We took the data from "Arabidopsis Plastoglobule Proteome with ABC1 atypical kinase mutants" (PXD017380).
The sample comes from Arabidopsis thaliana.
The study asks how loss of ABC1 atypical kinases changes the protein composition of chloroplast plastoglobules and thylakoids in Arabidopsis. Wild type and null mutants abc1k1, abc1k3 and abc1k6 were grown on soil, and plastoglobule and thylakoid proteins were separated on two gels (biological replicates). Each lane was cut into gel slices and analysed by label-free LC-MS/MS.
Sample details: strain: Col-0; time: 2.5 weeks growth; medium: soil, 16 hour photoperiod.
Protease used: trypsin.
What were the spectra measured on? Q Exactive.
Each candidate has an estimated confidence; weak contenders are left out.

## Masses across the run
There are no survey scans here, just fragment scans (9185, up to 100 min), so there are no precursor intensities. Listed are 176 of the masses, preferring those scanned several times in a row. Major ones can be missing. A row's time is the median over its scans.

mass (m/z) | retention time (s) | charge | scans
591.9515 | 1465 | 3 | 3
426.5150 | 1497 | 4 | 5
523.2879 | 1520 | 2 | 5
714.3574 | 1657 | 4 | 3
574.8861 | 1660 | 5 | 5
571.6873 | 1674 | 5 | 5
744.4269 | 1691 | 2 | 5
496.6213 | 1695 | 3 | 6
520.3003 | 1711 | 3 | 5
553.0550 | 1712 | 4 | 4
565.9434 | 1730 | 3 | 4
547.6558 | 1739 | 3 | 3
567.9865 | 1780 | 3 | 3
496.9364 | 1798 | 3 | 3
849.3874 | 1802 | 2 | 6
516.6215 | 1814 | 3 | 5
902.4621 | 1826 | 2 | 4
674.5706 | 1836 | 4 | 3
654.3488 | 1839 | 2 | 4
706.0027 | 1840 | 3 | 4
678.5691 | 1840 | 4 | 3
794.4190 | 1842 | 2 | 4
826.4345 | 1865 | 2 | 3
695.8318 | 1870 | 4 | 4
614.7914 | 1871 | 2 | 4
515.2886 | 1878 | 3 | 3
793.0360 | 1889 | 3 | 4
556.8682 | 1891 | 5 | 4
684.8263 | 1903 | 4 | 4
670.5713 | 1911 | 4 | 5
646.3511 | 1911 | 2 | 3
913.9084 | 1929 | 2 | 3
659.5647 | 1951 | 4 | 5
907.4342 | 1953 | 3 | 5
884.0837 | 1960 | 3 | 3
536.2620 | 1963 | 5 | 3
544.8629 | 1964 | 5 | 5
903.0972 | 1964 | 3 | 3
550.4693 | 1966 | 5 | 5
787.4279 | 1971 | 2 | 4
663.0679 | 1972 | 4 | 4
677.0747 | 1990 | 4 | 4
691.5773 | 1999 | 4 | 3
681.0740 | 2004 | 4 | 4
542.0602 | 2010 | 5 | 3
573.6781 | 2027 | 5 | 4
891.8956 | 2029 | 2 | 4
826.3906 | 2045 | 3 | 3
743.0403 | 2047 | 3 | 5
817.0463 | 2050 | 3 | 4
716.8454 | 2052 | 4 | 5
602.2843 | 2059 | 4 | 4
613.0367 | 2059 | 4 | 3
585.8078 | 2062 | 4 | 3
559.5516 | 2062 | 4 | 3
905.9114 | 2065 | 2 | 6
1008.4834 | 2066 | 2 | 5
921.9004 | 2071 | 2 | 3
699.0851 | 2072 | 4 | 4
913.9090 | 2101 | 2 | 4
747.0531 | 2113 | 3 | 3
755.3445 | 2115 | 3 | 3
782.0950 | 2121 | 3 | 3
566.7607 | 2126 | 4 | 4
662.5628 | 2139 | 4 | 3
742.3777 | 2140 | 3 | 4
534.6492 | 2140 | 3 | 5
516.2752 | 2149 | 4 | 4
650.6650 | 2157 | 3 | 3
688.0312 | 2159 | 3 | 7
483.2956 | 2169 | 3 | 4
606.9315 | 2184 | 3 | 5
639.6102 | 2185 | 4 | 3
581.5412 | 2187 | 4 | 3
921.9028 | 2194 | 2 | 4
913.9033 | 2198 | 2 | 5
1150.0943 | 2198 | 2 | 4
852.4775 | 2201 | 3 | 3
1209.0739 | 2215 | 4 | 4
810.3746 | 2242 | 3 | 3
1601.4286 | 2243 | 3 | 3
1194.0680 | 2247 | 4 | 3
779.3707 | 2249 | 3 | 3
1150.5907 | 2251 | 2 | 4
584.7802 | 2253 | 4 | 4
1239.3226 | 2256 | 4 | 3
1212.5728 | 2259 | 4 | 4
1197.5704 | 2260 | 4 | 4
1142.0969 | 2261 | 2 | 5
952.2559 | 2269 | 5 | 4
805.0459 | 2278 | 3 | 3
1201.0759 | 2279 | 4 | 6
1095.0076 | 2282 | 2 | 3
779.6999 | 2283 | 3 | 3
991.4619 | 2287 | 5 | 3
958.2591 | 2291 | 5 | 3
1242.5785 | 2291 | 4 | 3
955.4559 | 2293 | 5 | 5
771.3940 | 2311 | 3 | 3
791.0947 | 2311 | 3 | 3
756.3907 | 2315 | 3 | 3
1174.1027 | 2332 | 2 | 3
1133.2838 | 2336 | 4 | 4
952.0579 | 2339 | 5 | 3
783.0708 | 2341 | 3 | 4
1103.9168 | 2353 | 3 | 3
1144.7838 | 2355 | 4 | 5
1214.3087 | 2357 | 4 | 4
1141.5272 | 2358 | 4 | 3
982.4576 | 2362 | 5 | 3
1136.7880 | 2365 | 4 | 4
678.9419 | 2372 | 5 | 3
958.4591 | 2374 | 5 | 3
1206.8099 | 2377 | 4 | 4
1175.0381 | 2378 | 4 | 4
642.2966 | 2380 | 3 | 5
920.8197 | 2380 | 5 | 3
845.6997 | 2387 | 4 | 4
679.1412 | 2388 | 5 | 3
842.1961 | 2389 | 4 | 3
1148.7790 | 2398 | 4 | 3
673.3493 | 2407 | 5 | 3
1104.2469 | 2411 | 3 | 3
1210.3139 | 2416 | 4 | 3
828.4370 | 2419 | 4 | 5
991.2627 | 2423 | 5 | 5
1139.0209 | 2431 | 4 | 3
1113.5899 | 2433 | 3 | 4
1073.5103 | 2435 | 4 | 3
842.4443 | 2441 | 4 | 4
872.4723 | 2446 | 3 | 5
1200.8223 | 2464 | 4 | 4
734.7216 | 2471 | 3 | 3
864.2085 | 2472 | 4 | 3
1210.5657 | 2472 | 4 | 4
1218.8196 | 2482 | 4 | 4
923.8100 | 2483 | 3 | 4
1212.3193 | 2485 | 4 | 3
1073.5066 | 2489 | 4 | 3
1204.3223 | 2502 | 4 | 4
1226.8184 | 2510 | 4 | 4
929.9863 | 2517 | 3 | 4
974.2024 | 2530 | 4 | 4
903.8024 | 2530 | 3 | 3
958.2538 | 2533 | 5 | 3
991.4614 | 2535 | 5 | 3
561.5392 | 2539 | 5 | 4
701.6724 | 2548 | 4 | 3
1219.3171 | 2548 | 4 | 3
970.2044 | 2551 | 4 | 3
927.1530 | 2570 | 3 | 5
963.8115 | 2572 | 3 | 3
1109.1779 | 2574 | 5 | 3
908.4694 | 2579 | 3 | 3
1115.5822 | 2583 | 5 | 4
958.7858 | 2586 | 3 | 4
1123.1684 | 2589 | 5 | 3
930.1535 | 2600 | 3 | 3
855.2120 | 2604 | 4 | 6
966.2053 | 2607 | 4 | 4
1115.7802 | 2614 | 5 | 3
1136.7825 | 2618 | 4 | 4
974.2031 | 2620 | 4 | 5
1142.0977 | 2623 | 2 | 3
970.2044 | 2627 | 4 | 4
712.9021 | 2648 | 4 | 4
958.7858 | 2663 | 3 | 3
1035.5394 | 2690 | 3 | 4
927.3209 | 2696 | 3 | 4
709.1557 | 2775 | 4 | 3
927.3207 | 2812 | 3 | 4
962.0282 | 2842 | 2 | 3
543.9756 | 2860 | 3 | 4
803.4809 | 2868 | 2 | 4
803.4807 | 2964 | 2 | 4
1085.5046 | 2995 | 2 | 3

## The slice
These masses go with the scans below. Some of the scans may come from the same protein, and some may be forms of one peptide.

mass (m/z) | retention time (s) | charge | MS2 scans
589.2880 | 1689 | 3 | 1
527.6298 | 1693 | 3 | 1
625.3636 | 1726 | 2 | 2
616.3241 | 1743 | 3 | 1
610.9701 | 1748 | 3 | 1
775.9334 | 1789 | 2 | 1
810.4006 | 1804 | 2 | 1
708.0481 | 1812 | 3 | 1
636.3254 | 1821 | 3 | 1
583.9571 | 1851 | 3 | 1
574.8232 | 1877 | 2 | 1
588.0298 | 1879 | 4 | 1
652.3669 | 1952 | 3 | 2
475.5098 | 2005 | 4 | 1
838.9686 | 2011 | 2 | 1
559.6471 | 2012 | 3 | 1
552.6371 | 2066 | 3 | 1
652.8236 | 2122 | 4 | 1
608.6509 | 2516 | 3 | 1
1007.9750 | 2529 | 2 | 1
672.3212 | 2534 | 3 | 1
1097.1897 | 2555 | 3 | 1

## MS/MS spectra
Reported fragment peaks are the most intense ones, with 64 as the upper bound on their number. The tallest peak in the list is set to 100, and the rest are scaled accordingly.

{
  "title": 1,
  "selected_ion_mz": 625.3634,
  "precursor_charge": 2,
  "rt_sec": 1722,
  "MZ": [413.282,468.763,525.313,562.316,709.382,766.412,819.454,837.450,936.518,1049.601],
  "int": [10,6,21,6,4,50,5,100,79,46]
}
Proposed peptides:
  SIIVAGFAESKK	near certain
From: Peptidyl-prolyl cis-trans isomerase CYP38, chloroplastic (CYP38, Q9SSA5)
Assignments:
- y9++, 468.763
- y5+, 562.316
- y7+, 766.412
- y8+, 837.450
- y9+, 936.518
- y10+, 1049.601

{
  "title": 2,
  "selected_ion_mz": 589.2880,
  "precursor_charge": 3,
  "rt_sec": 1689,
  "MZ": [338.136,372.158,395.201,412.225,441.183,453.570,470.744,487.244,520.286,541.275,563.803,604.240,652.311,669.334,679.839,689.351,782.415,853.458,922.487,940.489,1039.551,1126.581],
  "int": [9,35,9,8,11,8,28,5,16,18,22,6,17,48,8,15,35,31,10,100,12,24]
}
Proposed peptides:
  ELM[+15.9949]SYSVSAIQEQHK	near certain
From: Probable protein phosphatase 2C 80 (At5g66720, Q9LVQ8)
Assignments:
- int SYS, 338.136
- b3-H2O+, 372.158
- y3-NH3+, 395.201
- y3+, 412.225
- y8++, 470.744
- y9++, 520.286
- y4+, 541.275
- y10++, 563.803
- y5-NH3+, 652.311
- y5+, 669.334
- y12-H2O++, 679.839
- y6+, 782.415
- y7+, 853.458
- y8-H2O+, 922.487
- y8+, 940.489
- y9+, 1039.551
- y10+, 1126.581

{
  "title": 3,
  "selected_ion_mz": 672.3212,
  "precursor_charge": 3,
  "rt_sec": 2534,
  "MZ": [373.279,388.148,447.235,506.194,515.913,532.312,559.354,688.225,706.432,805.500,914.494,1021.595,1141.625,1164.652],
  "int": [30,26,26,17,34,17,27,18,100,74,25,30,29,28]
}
Proposed peptides:
  EEFENDSGSSQVFWLLK	very likely
From: Peptidyl-prolyl cis-trans isomerase CYP38, chloroplastic (CYP38, Q9SSA5)
Assignments:
- y3+, 373.279
- b3-H2O+, 388.148
- int FEND, 506.194
- y4+, 559.354
- y5+, 706.432
- y6+, 805.500
- y10+, 1164.652

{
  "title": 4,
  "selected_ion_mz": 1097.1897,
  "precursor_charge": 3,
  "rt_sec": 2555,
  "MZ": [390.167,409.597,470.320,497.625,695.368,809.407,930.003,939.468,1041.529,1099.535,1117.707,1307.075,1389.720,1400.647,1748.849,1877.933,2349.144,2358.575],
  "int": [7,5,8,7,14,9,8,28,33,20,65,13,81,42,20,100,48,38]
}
Proposed peptides:
  YVGGIEEDMVDGFPYEVPEEYRNMPLLK	toss-up
From: Peptidyl-prolyl cis-trans isomerase CYP38, chloroplastic (CYP38, Q9SSA5), if the peptide is right
Assignments:
- int PYE, 390.167
- y11++, 695.368
- y13++, 809.407
- y15++, 939.468
- y17++, 1041.529
- y11+, 1389.720
- y23++, 1400.647
- y15+, 1877.933

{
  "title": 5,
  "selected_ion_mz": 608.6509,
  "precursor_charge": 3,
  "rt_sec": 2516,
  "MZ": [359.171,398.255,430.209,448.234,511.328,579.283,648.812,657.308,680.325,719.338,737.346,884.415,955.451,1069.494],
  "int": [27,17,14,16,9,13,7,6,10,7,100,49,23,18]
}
Proposed peptides:
  AQVVIPFNAFGTMAMAR	near certain
From: Peptidyl-prolyl cis-trans isomerase CYP38, chloroplastic (CYP38, Q9SSA5)
Assignments:
- int PFN, 359.171
- int PFNA, 430.209
- y4+, 448.234
- b5+, 511.328
- y5+, 579.283
- y12++, 657.308
- y6+, 680.325
- y7-H2O+, 719.338
- y7+, 737.346
- y8+, 884.415
- y9+, 955.451
- y10+, 1069.494

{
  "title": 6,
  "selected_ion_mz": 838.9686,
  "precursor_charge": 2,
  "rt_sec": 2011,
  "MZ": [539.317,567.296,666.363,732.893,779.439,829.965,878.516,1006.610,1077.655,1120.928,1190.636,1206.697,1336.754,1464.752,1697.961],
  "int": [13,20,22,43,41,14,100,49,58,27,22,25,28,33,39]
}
Proposed peptides:
  VIEEEAKVIVGTYAR	near certain
From: Acetylornithine aminotransferase, chloroplastic/mitochondrial (WIN1, Q9M8M7)
Assignments:
- y10++, 539.317
- y5+, 567.296
- y6+, 666.363
- y13++, 732.893
- y7+, 779.439
- prec-H2O++, 829.965
- y8+, 878.516
- y9+, 1006.610
- y10+, 1077.655
- y11+, 1206.697
- y13+, 1464.752

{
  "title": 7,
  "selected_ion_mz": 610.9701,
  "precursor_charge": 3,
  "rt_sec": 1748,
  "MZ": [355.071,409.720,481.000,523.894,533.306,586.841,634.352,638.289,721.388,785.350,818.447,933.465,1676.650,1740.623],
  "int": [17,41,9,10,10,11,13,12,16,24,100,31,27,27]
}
Proposed peptides:
  PEGPAEGFIDPSTEKTR	very likely
From: Peptidyl-prolyl cis-trans isomerase CYP38, chloroplastic (CYP38, Q9SSA5)
Assignments:
- y7++, 409.720
- y4+, 533.306
- y5+, 634.352
- b7+, 638.289
- y6+, 721.388
- b8+, 785.350
- y7+, 818.447
- y8+, 933.465

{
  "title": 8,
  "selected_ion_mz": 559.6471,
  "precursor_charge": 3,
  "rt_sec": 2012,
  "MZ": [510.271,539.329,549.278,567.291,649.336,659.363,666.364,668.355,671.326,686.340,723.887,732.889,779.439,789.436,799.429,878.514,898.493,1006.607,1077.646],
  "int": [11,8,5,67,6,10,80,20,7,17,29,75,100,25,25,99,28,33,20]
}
The same neutral mass as scan 6, at another charge and at about the same time. Recurring here: scan 6's y5+, y6+, y7+, y8+, y9+, y10+, y10++ and y13++.
Proposed peptides:
  VIEEEAKVIVGTYAR	near certain
From: Acetylornithine aminotransferase, chloroplastic/mitochondrial (WIN1, Q9M8M7)
Assignments:
- y4+, 510.271
- y10++, 539.329
- y5-H2O+, 549.278
- y5+, 567.291
- y6-NH3+, 649.336
- y12-H2O++, 659.363
- y6+, 666.364
- b6+, 671.326
- y13-H2O++, 723.887
- y13++, 732.889
- y7+, 779.439
- y14++, 789.436
- b7+, 799.429
- y8+, 878.514
- b8+, 898.493
- y9+, 1006.607
- y10+, 1077.646

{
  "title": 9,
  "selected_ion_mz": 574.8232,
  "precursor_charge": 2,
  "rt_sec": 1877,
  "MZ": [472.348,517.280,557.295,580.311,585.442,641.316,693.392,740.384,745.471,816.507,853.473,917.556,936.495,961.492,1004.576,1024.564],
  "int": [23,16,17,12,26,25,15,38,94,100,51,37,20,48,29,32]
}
Proposed peptides:
  GSSTAC[+57.0215]IIVLK	near certain
From: Probable protein phosphatase 2C 80 (At5g66720, Q9LVQ8)
Assignments:
- y4+, 472.348
- y5+, 585.442
- y6+, 745.471
- y7+, 816.507
- y8+, 917.556
- y9+, 1004.576

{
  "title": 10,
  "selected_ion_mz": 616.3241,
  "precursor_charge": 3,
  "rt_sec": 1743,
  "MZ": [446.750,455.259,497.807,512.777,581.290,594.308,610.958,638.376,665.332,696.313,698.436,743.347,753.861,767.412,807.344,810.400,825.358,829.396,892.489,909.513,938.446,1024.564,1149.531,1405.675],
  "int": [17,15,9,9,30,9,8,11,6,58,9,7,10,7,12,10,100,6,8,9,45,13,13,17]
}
Proposed peptides:
  VKIKDNPNIEDC[+57.0215]VFR	near certain
From: Peptidyl-prolyl cis-trans isomerase CYP38, chloroplastic (CYP38, Q9SSA5)
Assignments:
- b8-NH3++, 446.750
- b8++, 455.259
- y4+, 581.290
- y5+, 696.313
- y12++, 753.861
- y6-H2O+, 807.344
- y13++, 810.400
- y6+, 825.358
- b8-NH3+, 892.489
- b8+, 909.513
- y7+, 938.446
- y9+, 1149.531

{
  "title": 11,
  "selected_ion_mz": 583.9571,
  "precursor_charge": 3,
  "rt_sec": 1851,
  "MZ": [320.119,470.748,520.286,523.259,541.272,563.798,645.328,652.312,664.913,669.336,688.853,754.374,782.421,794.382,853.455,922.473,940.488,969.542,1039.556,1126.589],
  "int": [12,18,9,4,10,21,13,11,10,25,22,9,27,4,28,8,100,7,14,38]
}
Against scan 2, the neutral mass is about 15.99 Da lighter. Shared peaks include scan 2's y6+, y7+, y8+, y8++, y9+, y9++, y10+ and y10++.
Proposed peptides:
  ELMSYSVSAIQEQHK	near certain
From: Probable protein phosphatase 2C 80 (At5g66720, Q9LVQ8)
Assignments:
- y8++, 470.748
- y9++, 520.286
- y4-H2O+, 523.259
- y4+, 541.272
- y10++, 563.798
- y11++, 645.328
- y5-NH3+, 652.312
- y5+, 669.336
- y12++, 688.853
- y13++, 754.374
- y6+, 782.421
- y7+, 853.455
- y8-H2O+, 922.473
- y8+, 940.488
- y9+, 1039.556
- y10+, 1126.589

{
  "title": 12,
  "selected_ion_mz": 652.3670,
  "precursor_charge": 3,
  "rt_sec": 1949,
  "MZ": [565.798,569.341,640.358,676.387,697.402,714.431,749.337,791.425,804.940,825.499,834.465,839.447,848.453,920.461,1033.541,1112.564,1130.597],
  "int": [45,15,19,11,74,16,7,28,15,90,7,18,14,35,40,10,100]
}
Proposed peptides:
  AIREVQKPLEDITDSLK	near certain
From: Peptidyl-prolyl cis-trans isomerase CYP38, chloroplastic (CYP38, Q9SSA5)
Assignments:
- y10++, 565.798
- b5+, 569.341
- b11++, 640.358
- y6+, 676.387
- b6+, 697.402
- y7+, 791.425
- b14++, 804.940
- b7+, 825.499
- b15-H2O++, 839.447
- b15++, 848.453
- y8+, 920.461
- y9+, 1033.541
- y10+, 1130.597

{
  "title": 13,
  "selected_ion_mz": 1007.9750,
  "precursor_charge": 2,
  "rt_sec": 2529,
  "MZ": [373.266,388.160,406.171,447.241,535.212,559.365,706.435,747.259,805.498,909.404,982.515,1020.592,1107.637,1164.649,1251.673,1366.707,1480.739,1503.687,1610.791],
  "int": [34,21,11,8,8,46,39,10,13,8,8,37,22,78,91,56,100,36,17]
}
The same neutral mass as scan 3, in a different charge state and at about the same time. Shared peaks include scan 3's y4+, y5+, y6+ and y10+.
Proposed peptides:
  EEFENDSGSSQVFWLLK	near certain
From: Peptidyl-prolyl cis-trans isomerase CYP38, chloroplastic (CYP38, Q9SSA5)
Assignments:
- b3-H2O+, 388.160
- b3+, 406.171
- int FWL, 447.241
- b4+, 535.212
- y4+, 559.365
- y5+, 706.435
- b6-NH3+, 747.259
- y6+, 805.498
- y8+, 1020.592
- y9+, 1107.637
- y10+, 1164.649
- y11+, 1251.673
- y12+, 1366.707
- y13+, 1480.739

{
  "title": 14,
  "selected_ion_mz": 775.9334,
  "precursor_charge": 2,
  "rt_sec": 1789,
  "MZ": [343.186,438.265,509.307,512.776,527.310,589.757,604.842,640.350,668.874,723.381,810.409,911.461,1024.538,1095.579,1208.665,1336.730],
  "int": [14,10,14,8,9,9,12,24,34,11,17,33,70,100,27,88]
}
Proposed peptides:
  TLGALALTSKEQYR	near certain
From: Acetylornithine aminotransferase, chloroplastic/mitochondrial (WIN1, Q9M8M7)
Assignments:
- b5-H2O+, 438.265
- b6-H2O+, 509.307
- y8++, 512.776
- b6+, 527.310
- y10++, 604.842
- y11++, 640.350
- y12++, 668.874
- y5+, 723.381
- y6+, 810.409
- y7+, 911.461
- y8+, 1024.538
- y9+, 1095.579
- y10+, 1208.665
- y12+, 1336.730

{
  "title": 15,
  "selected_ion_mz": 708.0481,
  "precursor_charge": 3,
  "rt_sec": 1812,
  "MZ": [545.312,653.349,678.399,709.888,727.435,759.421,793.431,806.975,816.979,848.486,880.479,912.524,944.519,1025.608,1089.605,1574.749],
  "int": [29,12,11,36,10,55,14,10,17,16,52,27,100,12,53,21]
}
Proposed peptides:
  SFGAELVLTDPAKGM[+15.9949]GGTVKK	very likely
From: Bifunctional L-3-cyanoalanine synthase/cysteine synthase C1, mitochondrial (CYSC1, Q9S757)
Assignments:
- y11++, 545.312
- y13++, 653.349
- y14++, 709.888
- y15++, 759.421
- y8+, 793.431
- y17-CH4SO++, 848.486
- y17++, 880.479
- y19-CH4SO++, 912.524
- y19++, 944.519
- y11-CH4SO+, 1025.608
- y11+, 1089.605

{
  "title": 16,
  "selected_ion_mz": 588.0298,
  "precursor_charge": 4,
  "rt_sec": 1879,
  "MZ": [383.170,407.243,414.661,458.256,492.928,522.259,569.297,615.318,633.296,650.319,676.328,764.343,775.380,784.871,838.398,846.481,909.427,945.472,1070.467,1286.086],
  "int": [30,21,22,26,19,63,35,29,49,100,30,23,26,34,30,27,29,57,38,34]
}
Proposed peptides:
  KDHGNEM[+15.9949]IEKLEAGMQDM[+15.9949]LK	very likely
From: Peptidyl-prolyl cis-trans isomerase CYP38, chloroplastic (CYP38, Q9SSA5)
Assignments:
- b7++, 414.661
- y4+, 522.259
- y5-NH3+, 633.296
- y5+, 650.319
- y6-NH3+, 764.343
- b14++, 784.871
- y8+, 909.427
- b9+, 1070.467

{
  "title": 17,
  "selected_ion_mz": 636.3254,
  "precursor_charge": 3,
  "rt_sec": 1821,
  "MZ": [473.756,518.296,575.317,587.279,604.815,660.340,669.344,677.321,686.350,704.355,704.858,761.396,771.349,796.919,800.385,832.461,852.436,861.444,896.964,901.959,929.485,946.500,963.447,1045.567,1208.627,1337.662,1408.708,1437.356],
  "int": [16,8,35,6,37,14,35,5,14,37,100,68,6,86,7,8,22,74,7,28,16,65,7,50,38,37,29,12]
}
Proposed peptides:
  NAEALAEYVNKEGGTNVK	near certain
From: Protein disulfide-isomerase like 2-1 (PDIL2-1, O22263)
Assignments:
- y9++, 473.756
- y5+, 518.296
- y6+, 575.317
- y11++, 604.815
- y12-H2O++, 660.340
- y12++, 669.344
- y7-H2O+, 686.350
- y7+, 704.355
- y13++, 704.858
- y14++, 761.396
- y15++, 796.919
- y8+, 832.461
- y16-H2O++, 852.436
- y16++, 861.444
- y17++, 896.964
- y9-NH3+, 929.485
- y9+, 946.500
- y10+, 1045.567
- y11+, 1208.627
- y12+, 1337.662
- y13+, 1408.708

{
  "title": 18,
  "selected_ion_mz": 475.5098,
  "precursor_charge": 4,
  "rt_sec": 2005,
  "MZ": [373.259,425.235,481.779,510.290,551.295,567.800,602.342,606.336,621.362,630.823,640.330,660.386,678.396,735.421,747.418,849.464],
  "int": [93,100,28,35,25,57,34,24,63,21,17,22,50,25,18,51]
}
Proposed peptides:
  DKGLHAINLGDSGFTVVR	near certain
From: Probable protein phosphatase 2C 80 (At5g66720, Q9LVQ8)
Assignments:
- y3+, 373.259
- b8++, 425.235
- b9++, 481.779
- b10++, 510.290
- b5+, 551.295
- b11++, 567.800
- b13-H2O++, 630.823
- y6-H2O+, 660.386
- y6+, 678.396
- b7+, 735.421
- y7-H2O+, 747.418
- b8+, 849.464

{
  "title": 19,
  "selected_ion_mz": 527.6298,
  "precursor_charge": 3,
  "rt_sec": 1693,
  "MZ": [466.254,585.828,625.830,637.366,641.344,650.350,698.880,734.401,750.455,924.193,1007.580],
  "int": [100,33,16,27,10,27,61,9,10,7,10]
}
Proposed peptides:
  LAPEYEKLGASFKK	near certain
From: Protein disulfide-isomerase like 2-1 (PDIL2-1, O22263)
Assignments:
- y12+++, 466.254
- y10++, 585.828
- y6+, 637.366
- y11-H2O++, 641.344
- y11++, 650.350
- y12++, 698.880
- y13++, 734.401
- y7+, 750.455
- y9+, 1007.580

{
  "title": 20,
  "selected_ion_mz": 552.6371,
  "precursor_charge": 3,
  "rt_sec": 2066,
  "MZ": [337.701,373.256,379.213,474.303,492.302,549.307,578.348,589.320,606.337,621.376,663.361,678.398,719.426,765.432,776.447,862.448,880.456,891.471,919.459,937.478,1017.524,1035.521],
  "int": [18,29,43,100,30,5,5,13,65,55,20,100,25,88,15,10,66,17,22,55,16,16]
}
Relative to scan 18, the neutral mass is about 243.12 Da lighter. Shared peaks include scan 18's y3+ and y6+. Shifted by that mass: that scan's b7+ to 492.302 (b5+ here), b8+ to 606.337 (b6+ here).
Proposed peptides:
  GLHAINLGDSGFTVVR	near certain
From: Probable protein phosphatase 2C 80 (At5g66720, Q9LVQ8)
Assignments:
- y3+, 373.256
- b4+, 379.213
- y4+, 474.303
- b5+, 492.302
- a6+, 578.348
- b6-NH3+, 589.320
- b6+, 606.337
- y5+, 621.376
- y6+, 678.398
- b7+, 719.426
- y7+, 765.432
- b8+, 776.447
- y8-H2O+, 862.448
- y8+, 880.456
- b9+, 891.471
- y9-H2O+, 919.459
- y9+, 937.478
- b11-H2O+, 1017.524
- b11+, 1035.521

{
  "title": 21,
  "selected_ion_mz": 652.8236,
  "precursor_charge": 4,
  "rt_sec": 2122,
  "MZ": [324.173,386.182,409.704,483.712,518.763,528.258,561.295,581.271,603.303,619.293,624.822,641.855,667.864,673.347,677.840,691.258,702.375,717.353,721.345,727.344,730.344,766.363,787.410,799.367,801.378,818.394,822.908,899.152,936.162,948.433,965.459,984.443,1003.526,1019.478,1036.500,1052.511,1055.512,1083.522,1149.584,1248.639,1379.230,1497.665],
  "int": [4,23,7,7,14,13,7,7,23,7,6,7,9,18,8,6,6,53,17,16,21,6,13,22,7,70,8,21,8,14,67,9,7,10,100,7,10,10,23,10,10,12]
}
Proposed peptides:
  FTHPEDKEVATGFIAFTNSFHGR	very likely
From: Acetylornithine aminotransferase, chloroplastic/mitochondrial (WIN1, Q9M8M7)
Assignments:
- b3+, 386.182
- y7++, 409.704
- b8-H2O++, 483.712
- y5+, 603.303
- b11-H2O++, 619.293
- y6+, 717.353
- b13-H2O++, 721.345
- b13++, 730.344
- y7-NH3+, 801.378
- y7+, 818.394
- y8-NH3+, 948.433
- y8+, 965.459
- b8+, 984.443
- y9-NH3+, 1019.478
- y9+, 1036.500
- b9+, 1083.522
- y10+, 1149.584

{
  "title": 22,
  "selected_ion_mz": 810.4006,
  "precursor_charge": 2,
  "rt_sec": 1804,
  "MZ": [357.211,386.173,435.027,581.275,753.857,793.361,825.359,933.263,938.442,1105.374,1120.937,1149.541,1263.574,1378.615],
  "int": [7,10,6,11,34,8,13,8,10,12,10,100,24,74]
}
Against scan 10, the neutral mass is about 227.16 Da lighter. Shared peaks include that scan's y6+, y7+, y9+ and y12++.
Proposed peptides:
  IKDNPNIEDC[+57.0215]VFR	near certain
From: Peptidyl-prolyl cis-trans isomerase CYP38, chloroplastic (CYP38, Q9SSA5)
Assignments:
- b3+, 357.211
- y12++, 753.857
- y6+, 825.359
- y7+, 938.442
- y9+, 1149.541
- y10+, 1263.574
- y11+, 1378.615

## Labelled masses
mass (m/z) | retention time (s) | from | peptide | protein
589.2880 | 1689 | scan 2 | ELM[+15.9949]SYSVSAIQEQHK | At5g66720
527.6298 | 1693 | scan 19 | LAPEYEKLGASFKK | PDIL2-1
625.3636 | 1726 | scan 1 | SIIVAGFAESKK | CYP38
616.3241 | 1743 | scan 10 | VKIKDNPNIEDC[+57.0215]VFR | CYP38
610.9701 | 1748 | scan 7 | PEGPAEGFIDPSTEKTR | CYP38
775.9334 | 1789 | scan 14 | TLGALALTSKEQYR | WIN1
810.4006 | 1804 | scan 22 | IKDNPNIEDC[+57.0215]VFR | CYP38
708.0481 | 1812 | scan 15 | SFGAELVLTDPAKGM[+15.9949]GGTVKK | CYSC1
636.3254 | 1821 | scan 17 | NAEALAEYVNKEGGTNVK | PDIL2-1
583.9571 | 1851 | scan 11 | ELMSYSVSAIQEQHK | At5g66720
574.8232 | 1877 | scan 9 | GSSTAC[+57.0215]IIVLK | At5g66720
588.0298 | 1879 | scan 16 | KDHGNEM[+15.9949]IEKLEAGMQDM[+15.9949]LK | CYP38
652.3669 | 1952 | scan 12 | AIREVQKPLEDITDSLK | CYP38
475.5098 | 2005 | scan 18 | DKGLHAINLGDSGFTVVR | At5g66720
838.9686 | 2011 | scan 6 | VIEEEAKVIVGTYAR | WIN1
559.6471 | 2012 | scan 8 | VIEEEAKVIVGTYAR | WIN1
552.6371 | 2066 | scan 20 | GLHAINLGDSGFTVVR | At5g66720
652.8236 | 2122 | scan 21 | FTHPEDKEVATGFIAFTNSFHGR | WIN1
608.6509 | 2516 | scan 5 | AQVVIPFNAFGTMAMAR | CYP38
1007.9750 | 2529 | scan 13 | EEFENDSGSSQVFWLLK | CYP38
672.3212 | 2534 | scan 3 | EEFENDSGSSQVFWLLK | CYP38
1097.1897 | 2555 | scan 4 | YVGGIEEDMVDGFPYEVPEEYRNMPLLK (uncertain) | CYP38, if the peptide is right

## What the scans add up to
- Scans 1, 3, 5, 7, 10, 12, 13, 16 and 22: 8 peptides of Peptidyl-prolyl cis-trans isomerase CYP38, chloroplastic (CYP38, Q9SSA5). These scans cover residues 117-133, 159-189, 245-259, 301-317 and 345-378 of its 437 residues. Scan 4 may belong here too.
- Scans 2, 9, 11, 18 and 20: 4 peptides of Probable protein phosphatase 2C 80 (At5g66720, Q9LVQ8). These scans cover residues 222-236 and 257-285 of its 414 residues.
- Scans 6, 8, 14 and 21: 3 peptides of Acetylornithine aminotransferase, chloroplastic/mitochondrial (WIN1, Q9M8M7). These scans cover residues 61-75 and 177-213 of its 457 residues.
- Scans 17 and 19: 2 peptides of Protein disulfide-isomerase like 2-1 (PDIL2-1, O22263). These scans cover residues 58-71 and 118-135 of its 361 residues.